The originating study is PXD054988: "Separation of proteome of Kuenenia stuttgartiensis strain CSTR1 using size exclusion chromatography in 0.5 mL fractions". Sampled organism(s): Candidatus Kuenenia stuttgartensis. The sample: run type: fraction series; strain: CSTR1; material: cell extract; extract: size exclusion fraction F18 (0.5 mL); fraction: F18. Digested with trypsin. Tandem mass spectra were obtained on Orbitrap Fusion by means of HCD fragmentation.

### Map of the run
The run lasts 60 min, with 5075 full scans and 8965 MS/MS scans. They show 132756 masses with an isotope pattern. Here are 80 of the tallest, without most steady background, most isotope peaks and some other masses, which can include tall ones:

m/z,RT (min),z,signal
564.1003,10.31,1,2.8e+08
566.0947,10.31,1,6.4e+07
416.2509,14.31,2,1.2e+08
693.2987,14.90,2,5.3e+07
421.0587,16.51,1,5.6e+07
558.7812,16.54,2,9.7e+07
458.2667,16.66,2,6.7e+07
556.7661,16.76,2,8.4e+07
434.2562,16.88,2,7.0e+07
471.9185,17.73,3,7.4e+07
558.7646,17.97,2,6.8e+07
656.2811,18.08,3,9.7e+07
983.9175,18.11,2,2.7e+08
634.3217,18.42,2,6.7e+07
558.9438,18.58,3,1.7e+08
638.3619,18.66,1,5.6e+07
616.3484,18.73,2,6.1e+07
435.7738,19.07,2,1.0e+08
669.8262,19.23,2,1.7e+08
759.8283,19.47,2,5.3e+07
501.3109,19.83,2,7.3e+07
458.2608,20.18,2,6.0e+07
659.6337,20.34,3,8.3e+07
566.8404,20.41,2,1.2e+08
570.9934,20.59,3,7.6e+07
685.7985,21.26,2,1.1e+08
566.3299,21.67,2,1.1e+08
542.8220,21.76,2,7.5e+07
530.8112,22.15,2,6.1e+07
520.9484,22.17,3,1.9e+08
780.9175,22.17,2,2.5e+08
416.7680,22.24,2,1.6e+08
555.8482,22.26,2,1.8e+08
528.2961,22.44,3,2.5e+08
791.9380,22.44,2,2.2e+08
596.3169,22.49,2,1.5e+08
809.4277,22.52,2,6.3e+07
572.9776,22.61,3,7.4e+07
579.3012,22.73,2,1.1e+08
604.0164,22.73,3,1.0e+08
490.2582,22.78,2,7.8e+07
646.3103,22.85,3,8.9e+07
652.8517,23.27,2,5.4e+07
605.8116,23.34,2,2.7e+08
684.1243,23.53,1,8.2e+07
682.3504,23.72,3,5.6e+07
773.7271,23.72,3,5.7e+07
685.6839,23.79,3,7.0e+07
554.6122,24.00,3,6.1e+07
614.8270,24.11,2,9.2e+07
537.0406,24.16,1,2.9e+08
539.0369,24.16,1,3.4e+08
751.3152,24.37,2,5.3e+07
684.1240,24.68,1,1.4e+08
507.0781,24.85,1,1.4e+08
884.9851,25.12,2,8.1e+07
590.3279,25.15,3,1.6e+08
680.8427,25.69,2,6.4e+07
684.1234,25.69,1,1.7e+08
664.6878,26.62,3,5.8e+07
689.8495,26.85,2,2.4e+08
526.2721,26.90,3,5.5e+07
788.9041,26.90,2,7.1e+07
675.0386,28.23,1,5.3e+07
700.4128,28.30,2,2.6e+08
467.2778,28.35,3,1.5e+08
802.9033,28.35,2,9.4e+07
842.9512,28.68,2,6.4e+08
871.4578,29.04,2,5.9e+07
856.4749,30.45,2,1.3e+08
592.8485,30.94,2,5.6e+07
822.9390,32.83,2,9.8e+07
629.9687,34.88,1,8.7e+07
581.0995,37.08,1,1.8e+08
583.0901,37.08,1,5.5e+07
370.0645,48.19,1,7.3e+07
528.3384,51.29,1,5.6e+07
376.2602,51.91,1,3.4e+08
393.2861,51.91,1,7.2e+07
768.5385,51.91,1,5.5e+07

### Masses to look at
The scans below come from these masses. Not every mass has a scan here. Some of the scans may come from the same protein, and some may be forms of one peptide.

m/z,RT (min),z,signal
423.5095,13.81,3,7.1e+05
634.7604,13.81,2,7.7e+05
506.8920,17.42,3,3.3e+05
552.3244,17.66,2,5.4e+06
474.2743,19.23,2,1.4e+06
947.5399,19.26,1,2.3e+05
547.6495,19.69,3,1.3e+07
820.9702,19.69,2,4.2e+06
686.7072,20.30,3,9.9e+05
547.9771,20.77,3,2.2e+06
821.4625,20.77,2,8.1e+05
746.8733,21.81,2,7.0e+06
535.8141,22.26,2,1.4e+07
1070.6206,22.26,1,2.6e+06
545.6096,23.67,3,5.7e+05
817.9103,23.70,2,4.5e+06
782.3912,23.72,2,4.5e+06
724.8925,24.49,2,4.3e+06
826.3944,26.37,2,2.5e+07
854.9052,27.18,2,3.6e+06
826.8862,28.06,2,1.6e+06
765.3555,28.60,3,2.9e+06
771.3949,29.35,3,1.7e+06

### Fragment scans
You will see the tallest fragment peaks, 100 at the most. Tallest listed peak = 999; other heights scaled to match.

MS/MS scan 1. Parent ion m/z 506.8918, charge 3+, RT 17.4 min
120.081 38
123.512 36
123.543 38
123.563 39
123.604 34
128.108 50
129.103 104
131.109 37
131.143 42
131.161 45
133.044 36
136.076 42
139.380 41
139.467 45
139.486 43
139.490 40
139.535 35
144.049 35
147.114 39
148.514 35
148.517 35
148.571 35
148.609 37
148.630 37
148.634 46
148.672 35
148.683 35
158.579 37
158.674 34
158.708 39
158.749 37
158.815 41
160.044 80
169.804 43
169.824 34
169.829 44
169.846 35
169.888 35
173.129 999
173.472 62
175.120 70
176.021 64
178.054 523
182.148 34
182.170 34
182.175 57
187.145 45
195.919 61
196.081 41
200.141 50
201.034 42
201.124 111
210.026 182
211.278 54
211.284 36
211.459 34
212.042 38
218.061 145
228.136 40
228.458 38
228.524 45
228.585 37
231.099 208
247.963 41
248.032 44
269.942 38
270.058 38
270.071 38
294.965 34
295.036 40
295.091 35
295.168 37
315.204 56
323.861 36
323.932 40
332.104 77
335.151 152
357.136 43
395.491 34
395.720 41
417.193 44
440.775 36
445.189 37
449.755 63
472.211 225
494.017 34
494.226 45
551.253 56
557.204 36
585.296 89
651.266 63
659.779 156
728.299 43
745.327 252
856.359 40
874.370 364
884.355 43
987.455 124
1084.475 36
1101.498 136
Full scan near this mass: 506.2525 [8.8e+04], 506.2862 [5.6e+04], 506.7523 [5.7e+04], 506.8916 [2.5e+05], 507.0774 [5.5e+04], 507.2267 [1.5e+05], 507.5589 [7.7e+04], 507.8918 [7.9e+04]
First choice: TVGC[Carbamidomethyl]NLEC[Carbamidomethyl]IHC[Carbamidomethyl]R (almost certain)
Interpreted peaks: [(133.044, "immonium C(cam)"), (173.129, "a2"), (175.120, "y1"), (200.141, "internal NL-28"), (201.124, "b2"), (218.061, "internal GC[Carbamidomethyl]"), (228.136, "internal NL"), (332.104, "internal GC[Carbamidomethyl]N"), (335.151, "y2"), (445.189, "internal GC[Carbamidomethyl]NL"), (472.211, "y3"), (494.226, "y7^2"), (551.253, "y8^2"), (585.296, "y4"), (651.266, "y10-17^2"), (659.779, "y10^2"), (728.299, "y5-17"), (745.327, "y5"), (856.359, "y6-18"), (874.370, "y6"), (987.455, "y7"), (1084.475, "y8-17"), (1101.498, "y8")]

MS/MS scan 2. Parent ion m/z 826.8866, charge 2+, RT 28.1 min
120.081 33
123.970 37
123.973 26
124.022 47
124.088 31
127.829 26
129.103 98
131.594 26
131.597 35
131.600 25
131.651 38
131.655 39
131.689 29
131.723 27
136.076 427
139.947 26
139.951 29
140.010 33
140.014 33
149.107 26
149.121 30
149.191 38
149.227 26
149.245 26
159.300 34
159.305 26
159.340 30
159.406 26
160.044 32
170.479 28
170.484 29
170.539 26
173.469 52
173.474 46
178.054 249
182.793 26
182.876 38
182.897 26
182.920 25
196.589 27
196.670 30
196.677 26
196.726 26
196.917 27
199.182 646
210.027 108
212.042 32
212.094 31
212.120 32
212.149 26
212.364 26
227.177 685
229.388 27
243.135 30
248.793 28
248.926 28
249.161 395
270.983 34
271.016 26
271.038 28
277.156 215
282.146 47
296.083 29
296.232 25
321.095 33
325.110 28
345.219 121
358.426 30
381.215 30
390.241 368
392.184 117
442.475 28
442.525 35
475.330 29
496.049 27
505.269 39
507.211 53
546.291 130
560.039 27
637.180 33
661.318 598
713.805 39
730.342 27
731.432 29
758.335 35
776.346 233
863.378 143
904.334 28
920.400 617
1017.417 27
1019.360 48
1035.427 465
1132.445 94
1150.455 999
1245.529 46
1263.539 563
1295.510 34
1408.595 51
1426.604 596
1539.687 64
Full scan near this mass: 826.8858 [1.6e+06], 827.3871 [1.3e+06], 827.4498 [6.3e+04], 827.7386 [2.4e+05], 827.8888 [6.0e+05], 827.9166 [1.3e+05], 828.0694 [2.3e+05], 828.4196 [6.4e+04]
First choice: ILYLDDGSN[Deamidated]DREEL (almost certain)
Interpreted peaks: [(136.076, "immonium Y"), (199.182, "a2"), (227.177, "b2"), (243.135, "y2-18"), (249.161, "internal LY-28"), (277.156, "internal LY"), (390.241, "b3"), (392.184, "internal YLD"), (505.269, "internal LYLD"), (507.211, "internal YLDD"), (546.291, "y4"), (661.318, "y5"), (713.805, "y12^2"), (758.335, "y6-18"), (776.346, "y6"), (863.378, "y7"), (920.400, "y8"), (1017.417, "y9-18"), (1035.427, "y9"), (1132.445, "y10-18"), (1150.455, "y10"), (1245.529, "y11-18"), (1263.539, "y11"), (1408.595, "y12-18"), (1426.604, "y12"), (1539.687, "y13")]

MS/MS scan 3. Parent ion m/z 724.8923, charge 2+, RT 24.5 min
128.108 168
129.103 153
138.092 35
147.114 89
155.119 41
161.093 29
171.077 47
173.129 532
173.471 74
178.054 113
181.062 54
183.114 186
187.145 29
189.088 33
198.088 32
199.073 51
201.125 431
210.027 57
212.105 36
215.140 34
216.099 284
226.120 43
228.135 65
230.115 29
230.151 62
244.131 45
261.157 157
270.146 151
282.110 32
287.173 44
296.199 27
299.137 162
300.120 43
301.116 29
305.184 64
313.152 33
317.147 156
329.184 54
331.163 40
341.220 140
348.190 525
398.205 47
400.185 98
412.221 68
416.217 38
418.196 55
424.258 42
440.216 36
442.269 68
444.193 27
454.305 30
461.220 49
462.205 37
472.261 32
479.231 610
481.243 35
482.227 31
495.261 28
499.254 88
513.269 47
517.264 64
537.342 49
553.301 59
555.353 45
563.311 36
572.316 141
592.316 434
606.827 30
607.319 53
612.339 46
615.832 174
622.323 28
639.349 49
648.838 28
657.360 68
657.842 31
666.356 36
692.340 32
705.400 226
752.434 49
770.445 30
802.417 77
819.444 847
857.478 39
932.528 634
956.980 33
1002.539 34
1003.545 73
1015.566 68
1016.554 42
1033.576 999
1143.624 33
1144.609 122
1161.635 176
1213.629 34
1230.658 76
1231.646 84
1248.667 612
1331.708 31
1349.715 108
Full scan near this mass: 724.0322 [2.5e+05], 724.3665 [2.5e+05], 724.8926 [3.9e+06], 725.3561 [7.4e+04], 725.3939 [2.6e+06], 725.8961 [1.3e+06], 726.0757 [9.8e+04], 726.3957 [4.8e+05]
First choice: VTSQTINLLMSNK (almost certain)
Interpreted peaks: [(129.103, "y1-18"), (147.114, "y1"), (161.093, "internal TS-28"), (171.077, "internal TS-18"), (173.129, "a2"), (183.114, "b2-18"), (187.145, "internal TI-28"), (189.088, "internal TS"), (198.088, "internal SQ-18"), (201.125, "b2"), (212.105, "internal QT-18"), (215.140, "internal TI"), (216.099, "internal SQ"), (228.135, "internal IN"), (230.115, "internal QT"), (244.131, "y2-17"), (261.157, "y2"), (270.146, "b3-18"), (299.137, "internal TSQ-18"), (317.147, "internal TSQ"), (329.184, "internal TIN"), (331.163, "y3-17"), (341.220, "internal INL"), (348.190, "y3"), (398.205, "b4-18"), (416.217, "b4"), (418.196, "internal TSQT"), (442.269, "internal TINL"), (454.305, "internal INLL"), (461.220, "y4-18"), (462.205, "y4-17"), (472.261, "internal NLLM"), (479.231, "y4"), (499.254, "b5-18"), (517.264, "b5"), (572.316, "y10-18^2"), (592.316, "y5"), (612.339, "b6-18"), (615.832, "y11-18^2"), (666.356, "y12-18^2"), (705.400, "y6"), (802.417, "y7-17"), (819.444, "y7"), (857.478, "b8"), (932.528, "y8"), (1015.566, "y9-18"), (1016.554, "y9-17"), (1033.576, "y9"), (1143.624, "y10-18"), (1144.609, "y10-17"), (1161.635, "y10"), (1230.658, "y11-18"), (1231.646, "y11-17"), (1248.667, "y11"), (1331.708, "y12-18"), (1349.715, "y12")]

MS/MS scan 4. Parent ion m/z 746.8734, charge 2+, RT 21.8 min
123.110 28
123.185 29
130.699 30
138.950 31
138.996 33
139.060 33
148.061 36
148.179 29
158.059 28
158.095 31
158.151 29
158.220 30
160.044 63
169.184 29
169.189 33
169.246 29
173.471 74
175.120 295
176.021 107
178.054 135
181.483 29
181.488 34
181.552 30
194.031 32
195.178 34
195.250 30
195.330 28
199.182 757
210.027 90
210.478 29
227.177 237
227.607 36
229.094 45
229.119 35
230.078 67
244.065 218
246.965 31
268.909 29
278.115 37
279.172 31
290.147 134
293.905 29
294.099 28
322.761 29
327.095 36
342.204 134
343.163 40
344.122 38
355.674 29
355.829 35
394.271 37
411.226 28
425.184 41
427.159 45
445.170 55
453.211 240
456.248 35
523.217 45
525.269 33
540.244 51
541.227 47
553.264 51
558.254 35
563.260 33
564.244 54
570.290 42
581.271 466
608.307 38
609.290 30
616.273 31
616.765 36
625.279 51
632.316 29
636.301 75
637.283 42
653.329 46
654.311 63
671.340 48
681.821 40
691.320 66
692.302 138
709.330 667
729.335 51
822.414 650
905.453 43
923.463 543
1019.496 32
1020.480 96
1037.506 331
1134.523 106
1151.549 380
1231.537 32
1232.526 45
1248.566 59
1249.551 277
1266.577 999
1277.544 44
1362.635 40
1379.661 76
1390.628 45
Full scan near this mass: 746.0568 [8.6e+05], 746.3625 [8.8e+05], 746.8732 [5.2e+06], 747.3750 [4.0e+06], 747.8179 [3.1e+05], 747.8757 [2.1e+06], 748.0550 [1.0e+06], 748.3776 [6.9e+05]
First choice: LLDNNTLQQYDR (almost certain)
Interpreted peaks: [(158.095, "y1-17"), (175.120, "y1"), (199.182, "a2"), (227.177, "b2"), (229.094, "internal NN"), (229.119, "internal LD"), (230.078, "internal DN"), (290.147, "y2"), (342.204, "b3"), (343.163, "internal LDN"), (344.122, "internal DNN"), (445.170, "internal DNNT"), (453.211, "y3"), (456.248, "b4"), (553.264, "b5-17"), (563.260, "y4-18"), (564.244, "y4-17"), (570.290, "b5"), (581.271, "y4"), (625.279, "y10-17^2"), (653.329, "b6-18"), (654.311, "b6-17"), (671.340, "b6"), (681.821, "y11-17^2"), (691.320, "y5-18"), (692.302, "y5-17"), (709.330, "y5"), (822.414, "y6"), (905.453, "y7-18"), (923.463, "y7"), (1019.496, "y8-18"), (1020.480, "y8-17"), (1037.506, "y8"), (1134.523, "y9-17"), (1151.549, "y9"), (1248.566, "y10-18"), (1249.551, "y10-17"), (1266.577, "y10"), (1362.635, "y11-17"), (1379.661, "y11")]

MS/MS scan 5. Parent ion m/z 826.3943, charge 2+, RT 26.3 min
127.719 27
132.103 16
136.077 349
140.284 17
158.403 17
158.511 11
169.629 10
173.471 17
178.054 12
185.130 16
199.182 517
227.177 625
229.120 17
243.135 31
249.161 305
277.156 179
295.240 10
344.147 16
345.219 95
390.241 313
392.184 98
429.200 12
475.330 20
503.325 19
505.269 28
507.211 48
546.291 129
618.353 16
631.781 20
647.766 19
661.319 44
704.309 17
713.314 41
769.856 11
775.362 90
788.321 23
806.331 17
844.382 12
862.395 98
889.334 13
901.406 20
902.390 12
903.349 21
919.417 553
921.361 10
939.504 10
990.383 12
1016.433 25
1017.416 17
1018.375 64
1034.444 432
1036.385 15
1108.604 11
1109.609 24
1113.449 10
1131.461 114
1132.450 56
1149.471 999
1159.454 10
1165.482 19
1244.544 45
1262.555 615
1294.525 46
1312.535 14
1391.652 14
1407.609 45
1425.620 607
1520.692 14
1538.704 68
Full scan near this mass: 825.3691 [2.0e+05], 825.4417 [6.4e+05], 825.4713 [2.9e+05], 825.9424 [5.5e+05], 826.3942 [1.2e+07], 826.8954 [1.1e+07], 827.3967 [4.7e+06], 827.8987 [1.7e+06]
Against scan 2, this peptide measures about 0.98 Da lighter. Recurring here: that scan's b2, b3, y4 and y5. Moved by the same mass: that scan's y6 to 775.362, y7 to 862.395, y8 to 919.417, y9 to 1034.444, y10 to 1149.471.
First choice: ILYLDDGSNDREEL (almost certain)
Interpreted peaks: [(132.103, "y1"), (136.077, "immonium Y"), (199.182, "a2"), (227.177, "b2"), (229.120, "internal LD"), (243.135, "y2-18"), (249.161, "internal LY-28"), (277.156, "internal LY"), (344.147, "internal LDD"), (390.241, "b3"), (392.184, "internal YLD"), (475.330, "a4"), (503.325, "b4"), (505.269, "internal LYLD"), (507.211, "internal YLDD"), (546.291, "y4"), (618.353, "b5"), (631.781, "y11^2"), (661.319, "y5"), (704.309, "y12-18^2"), (713.314, "y12^2"), (769.856, "y13^2"), (775.362, "y6"), (844.382, "y7-18"), (862.395, "y7"), (901.406, "y8-18"), (902.390, "y8-17"), (919.417, "y8"), (1016.433, "y9-18"), (1017.416, "y9-17"), (1034.444, "y9"), (1131.461, "y10-18"), (1132.450, "y10-17"), (1149.471, "y10"), (1244.544, "y11-18"), (1262.555, "y11"), (1391.652, "b12"), (1407.609, "y12-18"), (1425.620, "y12"), (1520.692, "b13"), (1538.704, "y13")]

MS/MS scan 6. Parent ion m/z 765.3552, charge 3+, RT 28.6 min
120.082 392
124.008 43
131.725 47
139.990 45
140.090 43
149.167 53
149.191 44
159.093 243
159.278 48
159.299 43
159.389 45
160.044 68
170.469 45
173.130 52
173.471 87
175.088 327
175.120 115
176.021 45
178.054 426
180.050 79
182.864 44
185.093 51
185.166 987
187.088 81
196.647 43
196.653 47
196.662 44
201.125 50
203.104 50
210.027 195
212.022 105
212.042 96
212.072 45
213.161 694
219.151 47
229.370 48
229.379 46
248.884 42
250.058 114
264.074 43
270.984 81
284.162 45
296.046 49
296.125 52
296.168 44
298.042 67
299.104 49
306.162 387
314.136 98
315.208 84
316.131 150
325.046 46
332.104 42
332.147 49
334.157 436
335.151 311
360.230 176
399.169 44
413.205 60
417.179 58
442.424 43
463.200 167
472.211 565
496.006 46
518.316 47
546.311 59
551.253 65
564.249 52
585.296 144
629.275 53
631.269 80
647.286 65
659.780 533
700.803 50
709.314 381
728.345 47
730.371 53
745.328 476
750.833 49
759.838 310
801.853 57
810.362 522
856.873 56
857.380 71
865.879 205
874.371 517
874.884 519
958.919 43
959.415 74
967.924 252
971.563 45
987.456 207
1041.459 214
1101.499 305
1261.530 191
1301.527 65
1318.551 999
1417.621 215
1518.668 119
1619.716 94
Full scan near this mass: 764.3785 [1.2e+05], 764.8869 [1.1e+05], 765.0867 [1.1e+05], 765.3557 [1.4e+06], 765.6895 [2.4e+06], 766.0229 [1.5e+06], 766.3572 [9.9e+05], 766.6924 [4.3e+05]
Against scan 1, the neutral mass is about 775.39 Da heavier. Shared peaks include that scan's y3, y4, y5, y6, y7, y8, y8^2 and y10^2.
First choice: LVFWETTVGC[Carbamidomethyl]NLEC[Carbamidomethyl]IHC[Carbamidomethyl]R (almost certain)
Interpreted peaks: [(120.082, "immonium F"), (159.093, "immonium W"), (173.130, "internal TV-28"), (175.120, "y1"), (185.093, "internal TT-18"), (185.166, "a2"), (201.125, "internal TV"), (203.104, "internal TT"), (213.161, "b2"), (306.162, "internal FW-28"), (314.136, "internal ETT-18"), (316.131, "internal WE"), (332.104, "internal GC[Carbamidomethyl]N"), (332.147, "internal ETT"), (334.157, "internal FW"), (335.151, "y2"), (360.230, "b3"), (399.169, "internal WET-18"), (417.179, "internal WET"), (463.200, "internal FWE"), (472.211, "y3"), (518.316, "a4"), (546.311, "b4"), (551.253, "y8^2"), (564.249, "internal FWET"), (585.296, "y4"), (631.269, "y9^2"), (659.780, "y10^2"), (700.803, "y11-17^2"), (709.314, "y11^2"), (745.328, "y5"), (750.833, "y12-18^2"), (759.838, "y12^2"), (801.853, "y13-17^2"), (810.362, "y13^2"), (865.879, "y14-18^2"), (874.371, "y6"), (874.884, "y14^2"), (958.919, "y15-18^2"), (959.415, "y15-17^2"), (967.924, "y15^2"), (987.456, "y7"), (1041.459, "y16^2"), (1101.499, "y8"), (1261.530, "y9"), (1301.527, "y10-17"), (1318.551, "y10"), (1417.621, "y11"), (1518.668, "y12"), (1619.716, "y13")]

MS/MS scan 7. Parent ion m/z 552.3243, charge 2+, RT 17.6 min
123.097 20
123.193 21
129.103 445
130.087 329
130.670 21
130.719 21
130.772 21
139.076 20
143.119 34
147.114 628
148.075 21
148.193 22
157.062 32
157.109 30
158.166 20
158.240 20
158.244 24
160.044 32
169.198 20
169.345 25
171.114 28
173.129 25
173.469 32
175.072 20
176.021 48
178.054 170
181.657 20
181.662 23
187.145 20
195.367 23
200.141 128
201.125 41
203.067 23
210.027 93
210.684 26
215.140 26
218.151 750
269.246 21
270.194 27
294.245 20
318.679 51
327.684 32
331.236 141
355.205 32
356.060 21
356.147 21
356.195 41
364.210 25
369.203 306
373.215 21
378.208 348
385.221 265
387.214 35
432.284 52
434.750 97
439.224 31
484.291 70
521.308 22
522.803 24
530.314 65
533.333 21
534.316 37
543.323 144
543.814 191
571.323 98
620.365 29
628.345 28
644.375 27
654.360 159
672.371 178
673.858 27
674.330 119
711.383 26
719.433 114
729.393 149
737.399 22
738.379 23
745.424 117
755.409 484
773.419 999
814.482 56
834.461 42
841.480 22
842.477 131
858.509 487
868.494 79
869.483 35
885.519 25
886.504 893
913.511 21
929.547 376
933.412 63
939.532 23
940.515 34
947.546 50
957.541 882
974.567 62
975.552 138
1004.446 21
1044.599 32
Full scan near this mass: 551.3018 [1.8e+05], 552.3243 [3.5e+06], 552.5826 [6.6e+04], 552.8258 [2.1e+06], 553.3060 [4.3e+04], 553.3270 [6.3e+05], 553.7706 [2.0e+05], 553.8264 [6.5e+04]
First choice: RLDVSTTLAK (almost certain)
Interpreted peaks: [(129.103, "y1-18"), (130.087, "y1-17"), (147.114, "y1"), (187.145, "internal TL-28"), (200.141, "y2-18"), (201.125, "y2-17"), (215.140, "internal TL"), (218.151, "y2"), (270.194, "b2"), (327.684, "b6-18^2"), (331.236, "y3"), (378.208, "b7-18^2"), (385.221, "b3"), (387.214, "b7^2"), (432.284, "y4"), (434.750, "b8-18^2"), (484.291, "b4"), (533.333, "y5"), (543.323, "precursor-18^2"), (543.814, "precursor-17^2"), (571.323, "b5"), (620.365, "y6"), (644.375, "a6"), (654.360, "b6-18"), (672.371, "b6"), (719.433, "y7"), (745.424, "a7"), (755.409, "b7-18"), (773.419, "b7"), (834.461, "y8"), (858.509, "a8"), (868.494, "b8-18"), (869.483, "b8-17"), (886.504, "b8"), (929.547, "a9"), (939.532, "b9-18"), (940.515, "b9-17"), (947.546, "y9"), (957.541, "b9")]

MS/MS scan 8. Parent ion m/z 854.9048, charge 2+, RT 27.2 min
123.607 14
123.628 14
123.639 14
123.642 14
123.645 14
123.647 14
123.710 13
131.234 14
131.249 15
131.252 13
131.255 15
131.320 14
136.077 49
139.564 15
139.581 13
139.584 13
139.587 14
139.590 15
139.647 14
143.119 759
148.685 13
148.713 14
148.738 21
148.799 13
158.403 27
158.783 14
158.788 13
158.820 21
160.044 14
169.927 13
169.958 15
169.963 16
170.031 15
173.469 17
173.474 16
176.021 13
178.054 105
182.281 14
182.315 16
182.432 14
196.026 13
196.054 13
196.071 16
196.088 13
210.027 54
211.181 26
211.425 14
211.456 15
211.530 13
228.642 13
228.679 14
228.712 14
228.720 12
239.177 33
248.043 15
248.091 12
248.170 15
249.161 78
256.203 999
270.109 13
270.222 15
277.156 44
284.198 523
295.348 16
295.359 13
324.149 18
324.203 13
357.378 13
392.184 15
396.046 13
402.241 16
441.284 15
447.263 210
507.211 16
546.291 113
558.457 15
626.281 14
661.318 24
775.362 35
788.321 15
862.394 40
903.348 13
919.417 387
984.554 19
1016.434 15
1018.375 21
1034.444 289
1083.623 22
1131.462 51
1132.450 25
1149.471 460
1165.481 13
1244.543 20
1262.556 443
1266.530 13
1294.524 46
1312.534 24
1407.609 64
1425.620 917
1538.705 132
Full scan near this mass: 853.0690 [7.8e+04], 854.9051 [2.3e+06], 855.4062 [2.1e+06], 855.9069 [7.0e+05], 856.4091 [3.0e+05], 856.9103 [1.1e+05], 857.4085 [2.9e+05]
Against scan 5, the neutral mass is about 57.02 Da heavier. Recurring here: scan 5's y6, y7, y8, y9, y10, y11, y12 and y13. Moved by the same mass: scan 5's b2 to 284.198, b3 to 447.263.
First choice: [Carbamidomethyl]-ILYLDDGSNDREEL (highly likely)
Interpreted peaks: [(136.077, "immonium Y"), (143.119, "a1"), (249.161, "internal LY-28"), (256.203, "a2"), (277.156, "internal LY"), (284.198, "b2"), (392.184, "internal YLD"), (447.263, "b3"), (507.211, "internal YLDD"), (546.291, "y4"), (661.318, "y5"), (775.362, "y6"), (862.394, "y7"), (919.417, "y8"), (1016.434, "y9-18"), (1034.444, "y9"), (1131.462, "y10-18"), (1132.450, "y10-17"), (1149.471, "y10"), (1244.543, "y11-18"), (1262.556, "y11"), (1407.609, "y12-18"), (1425.620, "y12"), (1538.705, "y13")]

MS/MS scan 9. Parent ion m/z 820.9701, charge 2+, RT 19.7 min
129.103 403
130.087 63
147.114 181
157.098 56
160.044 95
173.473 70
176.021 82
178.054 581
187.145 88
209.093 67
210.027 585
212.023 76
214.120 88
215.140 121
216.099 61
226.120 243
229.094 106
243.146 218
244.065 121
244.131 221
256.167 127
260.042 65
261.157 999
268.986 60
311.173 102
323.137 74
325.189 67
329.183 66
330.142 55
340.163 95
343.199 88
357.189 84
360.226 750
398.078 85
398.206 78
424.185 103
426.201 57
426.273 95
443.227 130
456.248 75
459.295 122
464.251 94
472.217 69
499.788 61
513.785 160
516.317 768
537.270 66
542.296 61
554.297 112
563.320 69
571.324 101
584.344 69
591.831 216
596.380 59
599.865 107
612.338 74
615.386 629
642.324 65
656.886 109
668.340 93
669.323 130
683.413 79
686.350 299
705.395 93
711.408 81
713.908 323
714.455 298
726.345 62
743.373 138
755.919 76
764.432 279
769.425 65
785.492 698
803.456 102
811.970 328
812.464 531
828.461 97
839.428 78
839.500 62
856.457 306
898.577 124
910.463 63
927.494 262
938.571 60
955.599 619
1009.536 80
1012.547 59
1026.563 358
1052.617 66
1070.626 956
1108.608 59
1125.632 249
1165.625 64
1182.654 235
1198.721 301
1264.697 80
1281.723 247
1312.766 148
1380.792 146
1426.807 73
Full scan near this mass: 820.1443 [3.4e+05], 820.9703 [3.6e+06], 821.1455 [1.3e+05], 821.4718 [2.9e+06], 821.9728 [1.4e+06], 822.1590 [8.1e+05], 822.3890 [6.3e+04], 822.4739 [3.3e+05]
First choice: LTNNKDGIAVVGVVNK (almost certain)
Interpreted peaks: [(129.103, "y1-18"), (130.087, "y1-17"), (147.114, "y1"), (157.098, "internal VG"), (187.145, "a2"), (214.120, "internal VN"), (215.140, "b2"), (216.099, "internal TN"), (229.094, "internal NN"), (243.146, "y2-18"), (244.131, "y2-17"), (256.167, "internal VVG"), (261.157, "y2"), (311.173, "b3-18"), (329.183, "b3"), (330.142, "internal TNN"), (343.199, "y3-17"), (357.189, "internal NNK"), (360.226, "y3"), (426.201, "b4-17"), (443.227, "b4"), (459.295, "y4"), (464.251, "b9^2"), (472.217, "internal NNKD"), (513.785, "b10^2"), (516.317, "y5"), (554.297, "b5-17"), (563.320, "b11^2"), (571.324, "b5"), (591.831, "b12^2"), (599.865, "y12^2"), (615.386, "y6"), (656.886, "y13^2"), (668.340, "b6-18"), (669.323, "b6-17"), (686.350, "b6"), (705.395, "y14-17^2"), (713.908, "y14^2"), (714.455, "y7"), (726.345, "b7-17"), (743.373, "b7"), (755.919, "y15-17^2"), (764.432, "y15^2"), (785.492, "y8"), (811.970, "precursor-18^2"), (812.464, "precursor-17^2"), (828.461, "a8"), (839.428, "b8-17"), (856.457, "b8"), (898.577, "y9"), (910.463, "b9-17"), (927.494, "b9"), (938.571, "y10-17"), (955.599, "y10"), (1009.536, "b10-17"), (1026.563, "b10"), (1052.617, "y11-18"), (1070.626, "y11"), (1108.608, "b11-17"), (1125.632, "b11"), (1165.625, "b12-17"), (1182.654, "b12"), (1198.721, "y12"), (1264.697, "b13-17"), (1281.723, "b13"), (1312.766, "y13"), (1380.792, "b14"), (1426.807, "y14")]

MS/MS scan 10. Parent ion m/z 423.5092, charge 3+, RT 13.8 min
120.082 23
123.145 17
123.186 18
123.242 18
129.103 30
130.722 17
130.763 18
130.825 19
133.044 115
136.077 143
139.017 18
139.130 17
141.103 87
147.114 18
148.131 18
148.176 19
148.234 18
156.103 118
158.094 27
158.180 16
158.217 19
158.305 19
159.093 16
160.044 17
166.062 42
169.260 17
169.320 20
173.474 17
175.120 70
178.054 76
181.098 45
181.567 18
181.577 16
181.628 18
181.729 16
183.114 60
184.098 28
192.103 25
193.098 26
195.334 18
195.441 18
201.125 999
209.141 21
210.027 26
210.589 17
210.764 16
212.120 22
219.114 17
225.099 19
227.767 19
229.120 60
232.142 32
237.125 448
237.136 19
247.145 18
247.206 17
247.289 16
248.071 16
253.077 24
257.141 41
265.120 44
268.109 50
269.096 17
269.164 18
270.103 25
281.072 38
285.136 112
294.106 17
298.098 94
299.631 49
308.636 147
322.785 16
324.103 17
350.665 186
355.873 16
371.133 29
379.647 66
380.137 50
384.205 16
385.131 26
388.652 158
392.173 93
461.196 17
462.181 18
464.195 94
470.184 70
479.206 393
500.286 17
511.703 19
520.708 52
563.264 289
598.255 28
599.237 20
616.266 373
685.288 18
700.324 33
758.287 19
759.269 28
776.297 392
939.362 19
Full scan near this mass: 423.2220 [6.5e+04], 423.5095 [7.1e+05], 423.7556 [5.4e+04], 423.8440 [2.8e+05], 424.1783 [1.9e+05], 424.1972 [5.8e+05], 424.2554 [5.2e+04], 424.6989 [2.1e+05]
First choice: DITYC[Carbamidomethyl]HSC[Carbamidomethyl]GR (almost certain)
Interpreted peaks: [(133.044, "immonium C(cam)"), (136.077, "immonium Y"), (158.094, "y1-17"), (175.120, "y1"), (201.125, "a2"), (225.099, "internal HS"), (229.120, "b2"), (232.142, "y2"), (237.125, "internal TY-28"), (248.071, "internal SC[Carbamidomethyl]"), (265.120, "internal TY"), (270.103, "internal C[Carbamidomethyl]H-28"), (298.098, "internal C[Carbamidomethyl]H"), (299.631, "y5-18^2"), (308.636, "y5^2"), (324.103, "internal YC[Carbamidomethyl]"), (379.647, "y6-18^2"), (380.137, "y6-17^2"), (385.131, "internal C[Carbamidomethyl]HS"), (388.652, "y6^2"), (392.173, "y3"), (461.196, "y4-18"), (462.181, "y4-17"), (470.184, "y7^2"), (479.206, "y4"), (511.703, "y8-18^2"), (520.708, "y8^2"), (598.255, "y5-18"), (599.237, "y5-17"), (616.266, "y5"), (758.287, "y6-18"), (759.269, "y6-17"), (776.297, "y6"), (939.362, "y7")]

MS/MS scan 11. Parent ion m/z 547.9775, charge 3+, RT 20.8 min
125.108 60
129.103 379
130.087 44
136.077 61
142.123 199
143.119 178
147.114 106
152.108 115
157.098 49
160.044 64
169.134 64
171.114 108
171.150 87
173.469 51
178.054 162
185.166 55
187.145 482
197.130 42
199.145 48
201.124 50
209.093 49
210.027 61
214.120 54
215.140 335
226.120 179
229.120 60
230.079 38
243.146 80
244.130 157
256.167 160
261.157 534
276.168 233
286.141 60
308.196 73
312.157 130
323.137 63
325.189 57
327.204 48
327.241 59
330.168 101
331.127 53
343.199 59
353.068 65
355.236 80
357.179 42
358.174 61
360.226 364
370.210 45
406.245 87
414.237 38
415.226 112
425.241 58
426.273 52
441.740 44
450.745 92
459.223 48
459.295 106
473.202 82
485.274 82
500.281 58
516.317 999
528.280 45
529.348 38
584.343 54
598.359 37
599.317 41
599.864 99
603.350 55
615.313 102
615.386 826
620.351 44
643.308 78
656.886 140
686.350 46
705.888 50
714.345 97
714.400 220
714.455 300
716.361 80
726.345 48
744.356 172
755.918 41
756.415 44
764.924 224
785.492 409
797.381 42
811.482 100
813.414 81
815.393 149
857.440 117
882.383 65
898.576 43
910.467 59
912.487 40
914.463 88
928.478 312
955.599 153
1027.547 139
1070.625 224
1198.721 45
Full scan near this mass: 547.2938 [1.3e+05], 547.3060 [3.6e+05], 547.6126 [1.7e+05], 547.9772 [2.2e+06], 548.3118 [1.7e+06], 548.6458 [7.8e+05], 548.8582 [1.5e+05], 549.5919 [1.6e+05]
Compared with scan 9, the neutral mass is about 0.99 Da heavier. Shared peaks include scan 9's y7, y8, y9, y10, y11, y12, y12^2 and y13^2. Moved by the same mass: scan 9's b3 to 330.168, b7 to 744.356, b8 to 857.440, b9 to 928.478, b10 to 1027.547.
First choice: LTN[Deamidated]NKDGIAVVGVVNK (almost certain)
Interpreted peaks: [(129.103, "y1-18"), (130.087, "y1-17"), (143.119, "internal GI-28"), (147.114, "y1"), (157.098, "internal VG"), (171.114, "internal GI"), (171.150, "internal VV-28"), (187.145, "a2"), (197.130, "b2-18"), (199.145, "internal VV"), (214.120, "internal VN"), (215.140, "b2"), (230.079, "internal N[Deamidated]N"), (243.146, "y2-18"), (244.130, "y2-17"), (256.167, "internal VVG"), (261.157, "y2"), (286.141, "internal DGI"), (308.196, "y6^2"), (312.157, "b3-18"), (327.204, "internal AVVG"), (330.168, "b3"), (331.127, "internal TN[Deamidated]N"), (343.199, "y3-17"), (355.236, "internal VVGV"), (357.179, "internal DGIA"), (358.174, "internal N[Deamidated]NK"), (360.226, "y3"), (370.210, "internal GVVN"), (414.237, "internal KDGI"), (459.223, "internal TN[Deamidated]NK"), (459.295, "y4"), (473.202, "internal N[Deamidated]NKD"), (516.317, "y5"), (598.359, "y6-17"), (599.864, "y12^2"), (615.386, "y6"), (656.886, "y13^2"), (705.888, "y14-17^2"), (714.400, "y14^2"), (714.455, "y7"), (716.361, "a7"), (726.345, "b7-18"), (744.356, "b7"), (755.918, "y15-18^2"), (756.415, "y15-17^2"), (764.924, "y15^2"), (785.492, "y8"), (857.440, "b8"), (898.576, "y9"), (910.467, "b9-18"), (928.478, "b9"), (955.599, "y10"), (1027.547, "b10"), (1070.625, "y11"), (1198.721, "y12")]

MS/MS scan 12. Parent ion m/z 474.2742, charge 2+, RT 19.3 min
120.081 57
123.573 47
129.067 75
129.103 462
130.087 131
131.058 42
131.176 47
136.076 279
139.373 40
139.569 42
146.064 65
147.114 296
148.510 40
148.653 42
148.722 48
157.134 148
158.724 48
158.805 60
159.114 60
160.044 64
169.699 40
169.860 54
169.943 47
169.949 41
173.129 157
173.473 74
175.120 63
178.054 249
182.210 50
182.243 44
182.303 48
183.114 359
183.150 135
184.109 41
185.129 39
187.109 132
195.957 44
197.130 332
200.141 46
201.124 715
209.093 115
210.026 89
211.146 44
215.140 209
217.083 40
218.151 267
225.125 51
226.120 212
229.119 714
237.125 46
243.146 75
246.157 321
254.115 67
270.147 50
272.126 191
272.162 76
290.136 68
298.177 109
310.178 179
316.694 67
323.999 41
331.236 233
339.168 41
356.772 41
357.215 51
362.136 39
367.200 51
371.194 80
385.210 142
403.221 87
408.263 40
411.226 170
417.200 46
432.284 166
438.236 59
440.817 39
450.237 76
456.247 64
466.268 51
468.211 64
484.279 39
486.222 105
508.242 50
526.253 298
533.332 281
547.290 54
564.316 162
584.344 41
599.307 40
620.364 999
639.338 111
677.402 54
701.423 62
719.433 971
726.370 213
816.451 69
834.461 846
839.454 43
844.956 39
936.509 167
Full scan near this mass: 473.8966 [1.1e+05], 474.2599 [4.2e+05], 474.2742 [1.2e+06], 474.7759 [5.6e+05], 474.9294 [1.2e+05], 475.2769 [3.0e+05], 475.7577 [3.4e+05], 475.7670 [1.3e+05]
Against scan 7, the neutral mass is about 156.10 Da lighter. Recurring here: scan 7's y1, y2, y3, y4, y5, y6, y7 and y8. Moved by the same mass: scan 7's b3 to 229.119 (b2 here).
First choice: LDVSTTLAK (almost certain)
Interpreted peaks: [(129.103, "y1-18"), (130.087, "y1-17"), (147.114, "y1"), (157.134, "internal LA-28"), (159.114, "internal VS-28"), (185.129, "internal LA"), (187.109, "internal VS"), (197.130, "internal TL-18"), (200.141, "y2-18"), (201.124, "a2"), (215.140, "internal TL"), (218.151, "y2"), (229.119, "b2"), (272.126, "internal STT-18"), (290.136, "internal STT"), (310.178, "b3-18"), (331.236, "y3"), (403.221, "internal STTL"), (432.284, "y4"), (533.332, "y5"), (599.307, "b6-18"), (620.364, "y6"), (701.423, "y7-18"), (719.433, "y7"), (816.451, "y8-18"), (834.461, "y8")]

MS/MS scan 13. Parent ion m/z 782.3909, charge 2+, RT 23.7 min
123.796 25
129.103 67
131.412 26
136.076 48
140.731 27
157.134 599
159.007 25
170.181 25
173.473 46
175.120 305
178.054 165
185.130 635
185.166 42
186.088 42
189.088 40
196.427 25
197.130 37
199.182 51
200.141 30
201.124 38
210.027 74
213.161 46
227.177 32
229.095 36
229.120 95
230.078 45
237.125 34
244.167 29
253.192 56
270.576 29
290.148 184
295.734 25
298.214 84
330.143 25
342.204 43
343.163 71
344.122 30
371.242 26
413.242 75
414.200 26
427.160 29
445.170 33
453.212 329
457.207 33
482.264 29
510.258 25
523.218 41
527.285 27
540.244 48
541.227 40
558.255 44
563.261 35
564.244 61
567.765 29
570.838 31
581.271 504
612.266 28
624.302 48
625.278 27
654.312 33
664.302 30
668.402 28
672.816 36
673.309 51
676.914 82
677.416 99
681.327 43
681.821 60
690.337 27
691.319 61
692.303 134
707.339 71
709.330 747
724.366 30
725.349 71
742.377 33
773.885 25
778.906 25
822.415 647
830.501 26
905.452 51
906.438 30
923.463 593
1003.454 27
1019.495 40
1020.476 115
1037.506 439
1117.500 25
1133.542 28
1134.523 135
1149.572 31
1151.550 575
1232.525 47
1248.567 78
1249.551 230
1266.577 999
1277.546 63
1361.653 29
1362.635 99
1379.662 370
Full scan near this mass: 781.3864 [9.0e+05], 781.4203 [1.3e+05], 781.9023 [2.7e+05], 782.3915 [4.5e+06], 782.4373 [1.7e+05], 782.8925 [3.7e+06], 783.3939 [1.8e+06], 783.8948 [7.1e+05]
Compared with scan 4, the neutral mass is about 71.04 Da heavier. The peaks in common include that scan's y4, y5, y6, y7, y8, y9, y10 and y11. Moved by the same mass: scan 4's b2 to 298.214 (b3 here), b3 to 413.242 (b4 here), b4 to 527.285 (b5 here), b6 to 742.377 (b7 here).
First choice: ALLDNNTLQQYDR (almost certain)
Interpreted peaks: [(136.076, "immonium Y"), (157.134, "a2"), (175.120, "y1"), (185.130, "b2"), (199.182, "internal LL-28"), (201.124, "internal LD-28"), (227.177, "internal LL"), (229.095, "internal NN"), (229.120, "internal LD"), (230.078, "internal DN"), (290.148, "y2"), (298.214, "b3"), (330.143, "internal NNT"), (342.204, "internal LLD"), (343.163, "internal LDN"), (344.122, "internal DNN"), (413.242, "b4"), (445.170, "internal DNNT"), (453.212, "y3"), (457.207, "internal LDNN"), (510.258, "b5-17"), (527.285, "b5"), (563.261, "y4-18"), (564.244, "y4-17"), (567.765, "y9-17^2"), (581.271, "y4"), (624.302, "b6-17"), (625.278, "y10-17^2"), (681.327, "y11-18^2"), (681.821, "y11-17^2"), (690.337, "y11^2"), (691.319, "y5-18"), (692.303, "y5-17"), (709.330, "y5"), (724.366, "b7-18"), (725.349, "b7-17"), (742.377, "b7"), (773.885, "precursor-17^2"), (822.415, "y6"), (905.452, "y7-18"), (906.438, "y7-17"), (923.463, "y7"), (1019.495, "y8-18"), (1020.476, "y8-17"), (1037.506, "y8"), (1133.542, "y9-18"), (1134.523, "y9-17"), (1151.550, "y9"), (1248.567, "y10-18"), (1249.551, "y10-17"), (1266.577, "y10"), (1361.653, "y11-18"), (1362.635, "y11-17"), (1379.662, "y11")]

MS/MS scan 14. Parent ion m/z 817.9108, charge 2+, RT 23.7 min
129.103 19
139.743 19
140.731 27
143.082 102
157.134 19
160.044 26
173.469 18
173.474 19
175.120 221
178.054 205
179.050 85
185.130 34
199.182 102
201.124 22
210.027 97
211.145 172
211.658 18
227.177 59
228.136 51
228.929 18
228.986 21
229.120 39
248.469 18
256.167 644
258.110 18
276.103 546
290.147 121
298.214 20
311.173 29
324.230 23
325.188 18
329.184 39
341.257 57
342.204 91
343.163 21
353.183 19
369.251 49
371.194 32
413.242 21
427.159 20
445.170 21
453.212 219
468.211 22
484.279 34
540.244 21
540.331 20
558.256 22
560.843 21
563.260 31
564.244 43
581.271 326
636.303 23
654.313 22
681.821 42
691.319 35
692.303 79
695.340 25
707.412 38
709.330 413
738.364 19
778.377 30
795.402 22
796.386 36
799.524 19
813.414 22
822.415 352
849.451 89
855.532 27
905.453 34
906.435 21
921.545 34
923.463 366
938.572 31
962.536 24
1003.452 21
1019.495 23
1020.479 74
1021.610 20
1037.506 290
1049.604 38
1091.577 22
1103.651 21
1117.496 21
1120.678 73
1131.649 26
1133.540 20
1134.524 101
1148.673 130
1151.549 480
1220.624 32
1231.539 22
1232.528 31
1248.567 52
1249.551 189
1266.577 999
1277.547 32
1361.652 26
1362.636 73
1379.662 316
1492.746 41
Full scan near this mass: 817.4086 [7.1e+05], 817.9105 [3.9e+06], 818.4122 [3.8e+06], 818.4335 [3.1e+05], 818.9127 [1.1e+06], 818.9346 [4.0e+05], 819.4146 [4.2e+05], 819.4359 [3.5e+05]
Against scan 13, the neutral mass is about 71.04 Da heavier. The two peak together, so the shorter may have broken off the longer in the ion source. Recurring here: scan 13's y4, y5, y6, y7, y8, y9, y10 and y11. Moved by the same mass: that scan's b2 to 256.167 (b3 here), b3 to 369.251 (b4 here), b4 to 484.279 (b5 here), b7 to 813.414 (b8 here).
First choice: AALLDNNTLQQYDR (almost certain)
Interpreted peaks: [(143.082, "b2"), (157.134, "internal AL-28"), (175.120, "y1"), (185.130, "internal AL"), (199.182, "internal LL-28"), (201.124, "internal LD-28"), (227.177, "internal LL"), (229.120, "internal LD"), (256.167, "b3"), (290.147, "y2"), (298.214, "internal ALL"), (311.173, "internal NTL-18"), (329.184, "internal NTL"), (341.257, "a4"), (342.204, "internal LLD"), (343.163, "internal LDN"), (369.251, "b4"), (413.242, "internal ALLD"), (445.170, "internal DNNT"), (453.212, "y3"), (484.279, "b5"), (563.260, "y4-18"), (564.244, "y4-17"), (581.271, "y4"), (681.821, "y11-17^2"), (691.319, "y5-18"), (692.303, "y5-17"), (695.340, "b7-17"), (709.330, "y5"), (738.364, "y12-17^2"), (795.402, "b8-18"), (796.386, "b8-17"), (813.414, "b8"), (822.415, "y6"), (905.453, "y7-18"), (906.435, "y7-17"), (923.463, "y7"), (1019.495, "y8-18"), (1020.479, "y8-17"), (1037.506, "y8"), (1133.540, "y9-18"), (1134.524, "y9-17"), (1151.549, "y9"), (1248.567, "y10-18"), (1249.551, "y10-17"), (1266.577, "y10"), (1361.652, "y11-18"), (1362.636, "y11-17"), (1379.662, "y11"), (1492.746, "y12")]

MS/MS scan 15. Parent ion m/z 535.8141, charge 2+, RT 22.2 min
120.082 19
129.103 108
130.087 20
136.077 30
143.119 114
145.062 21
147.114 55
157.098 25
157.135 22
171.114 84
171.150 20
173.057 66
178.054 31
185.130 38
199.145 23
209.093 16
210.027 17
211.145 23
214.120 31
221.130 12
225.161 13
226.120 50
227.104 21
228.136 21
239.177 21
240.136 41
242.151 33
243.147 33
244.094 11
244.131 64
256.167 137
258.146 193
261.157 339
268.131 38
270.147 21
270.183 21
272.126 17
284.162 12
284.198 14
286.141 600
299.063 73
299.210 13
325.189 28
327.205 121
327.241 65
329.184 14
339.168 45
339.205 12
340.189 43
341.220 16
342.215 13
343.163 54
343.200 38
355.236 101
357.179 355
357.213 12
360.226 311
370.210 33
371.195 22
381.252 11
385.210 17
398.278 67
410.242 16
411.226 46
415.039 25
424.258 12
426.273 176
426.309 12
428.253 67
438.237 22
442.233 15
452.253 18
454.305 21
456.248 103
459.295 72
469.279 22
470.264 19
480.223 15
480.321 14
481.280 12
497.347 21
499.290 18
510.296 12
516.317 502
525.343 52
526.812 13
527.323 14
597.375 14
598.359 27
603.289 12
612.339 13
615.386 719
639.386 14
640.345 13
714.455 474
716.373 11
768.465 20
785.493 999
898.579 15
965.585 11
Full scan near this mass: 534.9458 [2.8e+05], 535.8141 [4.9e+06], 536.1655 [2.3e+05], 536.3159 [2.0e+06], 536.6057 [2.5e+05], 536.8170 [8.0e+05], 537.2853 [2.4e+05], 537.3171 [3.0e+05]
Against scan 9, this peptide measures about 570.31 Da lighter. The peaks in common include that scan's y2, y3, y4, y5, y6, y7, y8 and y9. Shifted by that mass: that scan's b7 to 173.057 (b2 here), b8 to 286.141 (b3 here), b9 to 357.179 (b4 here), b10 to 456.248 (b5 here), b12 to 612.339 (b7 here).
First choice: DGIAVVGVVNK (almost certain)
Interpreted peaks: [(129.103, "y1-18"), (130.087, "y1-17"), (143.119, "internal GI-28"), (145.062, "a2"), (147.114, "y1"), (157.098, "internal VG"), (157.135, "internal IA-28"), (171.114, "internal GI"), (171.150, "internal VV-28"), (173.057, "b2"), (185.130, "internal IA"), (199.145, "internal VV"), (214.120, "internal VN"), (242.151, "internal GIA"), (243.147, "y2-18"), (244.131, "y2-17"), (256.167, "internal VVG"), (258.146, "a3"), (261.157, "y2"), (268.131, "b3-18"), (270.183, "internal AVV"), (284.198, "internal IAV"), (286.141, "b3"), (327.205, "internal AVVG"), (329.184, "a4"), (339.168, "b4-18"), (341.220, "internal GIAV"), (342.215, "y3-18"), (343.200, "y3-17"), (355.236, "internal VVGV"), (357.179, "b4"), (360.226, "y3"), (370.210, "internal GVVN"), (428.253, "a5"), (438.237, "b5-18"), (456.248, "b5"), (459.295, "y4"), (499.290, "y5-17"), (516.317, "y5"), (526.812, "precursor-18^2"), (598.359, "y6-17"), (612.339, "b7"), (615.386, "y6"), (714.455, "y7"), (768.465, "y8-17"), (785.493, "y8"), (898.579, "y9")]

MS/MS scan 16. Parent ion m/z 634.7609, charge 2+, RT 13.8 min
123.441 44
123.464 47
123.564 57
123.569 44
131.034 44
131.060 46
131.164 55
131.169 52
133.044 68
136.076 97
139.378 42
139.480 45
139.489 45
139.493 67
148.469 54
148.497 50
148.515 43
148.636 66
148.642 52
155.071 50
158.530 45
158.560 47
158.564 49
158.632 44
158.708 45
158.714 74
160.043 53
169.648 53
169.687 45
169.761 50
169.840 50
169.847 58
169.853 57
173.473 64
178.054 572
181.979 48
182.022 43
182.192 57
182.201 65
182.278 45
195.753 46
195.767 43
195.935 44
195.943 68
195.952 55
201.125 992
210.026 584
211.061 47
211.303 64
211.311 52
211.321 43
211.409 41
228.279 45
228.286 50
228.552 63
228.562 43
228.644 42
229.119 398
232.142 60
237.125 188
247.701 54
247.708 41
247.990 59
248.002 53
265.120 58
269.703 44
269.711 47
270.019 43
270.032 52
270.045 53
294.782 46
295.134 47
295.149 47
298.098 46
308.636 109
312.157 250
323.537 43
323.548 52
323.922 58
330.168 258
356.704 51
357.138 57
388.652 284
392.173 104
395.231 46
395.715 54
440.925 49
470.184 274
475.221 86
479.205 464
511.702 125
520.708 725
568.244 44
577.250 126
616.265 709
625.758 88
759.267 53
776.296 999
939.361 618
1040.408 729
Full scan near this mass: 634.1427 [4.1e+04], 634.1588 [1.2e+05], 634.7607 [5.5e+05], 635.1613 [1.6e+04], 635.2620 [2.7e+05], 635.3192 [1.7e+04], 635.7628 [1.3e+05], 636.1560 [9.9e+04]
The same neutral mass as scan 10, in a different charge state and at about the same time. Shared peaks include that scan's y4, y5, y5^2, y6, y6^2, y7, y7^2 and y8^2.
First choice: DITYC[Carbamidomethyl]HSC[Carbamidomethyl]GR (almost certain)
Interpreted peaks: [(133.044, "immonium C(cam)"), (136.076, "immonium Y"), (201.125, "a2"), (229.119, "b2"), (232.142, "y2"), (237.125, "internal TY-28"), (265.120, "internal TY"), (298.098, "internal C[Carbamidomethyl]H"), (308.636, "y5^2"), (312.157, "b3-18"), (330.168, "b3"), (388.652, "y6^2"), (392.173, "y3"), (470.184, "y7^2"), (475.221, "b4-18"), (479.205, "y4"), (511.702, "y8-18^2"), (520.708, "y8^2"), (568.244, "y9-18^2"), (577.250, "y9^2"), (616.265, "y5"), (625.758, "precursor-18^2"), (759.267, "y6-17"), (776.296, "y6"), (939.361, "y7"), (1040.408, "y8")]

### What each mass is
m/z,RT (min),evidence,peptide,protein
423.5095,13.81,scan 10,DITYC[Carbamidomethyl]HSC[Carbamidomethyl]GR,Zinc ribbon domain protein (Q1PW64)
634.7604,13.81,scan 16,DITYC[Carbamidomethyl]HSC[Carbamidomethyl]GR,Zinc ribbon domain protein (Q1PW64)
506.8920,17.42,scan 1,TVGC[Carbamidomethyl]NLEC[Carbamidomethyl]IHC[Carbamidomethyl]R,Radical SAM core domain-containing protein (A0A2C9CN84)
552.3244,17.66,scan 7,RLDVSTTLAK,Radical SAM core domain-containing protein (A0A2C9CN84)
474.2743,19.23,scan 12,LDVSTTLAK,Radical SAM core domain-containing protein (A0A2C9CN84)
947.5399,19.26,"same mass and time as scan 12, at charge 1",LDVSTTLAK,Radical SAM core domain-containing protein (A0A2C9CN84)
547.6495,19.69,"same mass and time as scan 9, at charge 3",LTNNKDGIAVVGVVNK,Zinc ribbon domain protein (Q1PW64)
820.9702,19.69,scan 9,LTNNKDGIAVVGVVNK,Zinc ribbon domain protein (Q1PW64)
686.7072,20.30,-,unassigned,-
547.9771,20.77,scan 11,LTN[Deamidated]NKDGIAVVGVVNK,Zinc ribbon domain protein (Q1PW64)
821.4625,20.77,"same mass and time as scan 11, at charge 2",LTN[Deamidated]NKDGIAVVGVVNK,Zinc ribbon domain protein (Q1PW64)
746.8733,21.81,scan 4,LLDNNTLQQYDR,Zinc ribbon domain protein (Q1PW64)
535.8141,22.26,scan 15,DGIAVVGVVNK,Zinc ribbon domain protein (Q1PW64)
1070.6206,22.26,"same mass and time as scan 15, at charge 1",DGIAVVGVVNK,Zinc ribbon domain protein (Q1PW64)
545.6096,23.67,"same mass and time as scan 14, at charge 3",AALLDNNTLQQYDR,Zinc ribbon domain protein (Q1PW64)
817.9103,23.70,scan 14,AALLDNNTLQQYDR,Zinc ribbon domain protein (Q1PW64)
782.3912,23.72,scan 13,ALLDNNTLQQYDR,Zinc ribbon domain protein (Q1PW64)
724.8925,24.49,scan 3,VTSQTINLLMSNK,Zinc ribbon domain protein (Q1PW64)
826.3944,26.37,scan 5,ILYLDDGSNDREEL,Zinc ribbon domain protein (Q1PW64)
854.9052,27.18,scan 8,[Carbamidomethyl]-ILYLDDGSNDREEL,Zinc ribbon domain protein (Q1PW64)
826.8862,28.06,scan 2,ILYLDDGSN[Deamidated]DREEL,Zinc ribbon domain protein (Q1PW64)
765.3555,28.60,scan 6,LVFWETTVGC[Carbamidomethyl]NLEC[Carbamidomethyl]IHC[Carbamidomethyl]R,Radical SAM core domain-containing protein (A0A2C9CN84)
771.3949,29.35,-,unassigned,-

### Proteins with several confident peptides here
- Scans 1, 6, 7 and 12: 4 peptides of Radical SAM core domain-containing protein (nirJ_4, A0A2C9CN84, Kuenenia stuttgartiensis). These scans cover residues 53-80 of its 401 residues.
- Scans 2, 3, 4, 5, 8, 9, 10, 11, 13, 14, 15 and 16: 8 peptides of Zinc ribbon domain protein (KsCSTR_46720, Q1PW64, Kuenenia stuttgartiensis). These scans cover residues 168-197 and 206-242 of its 242 residues.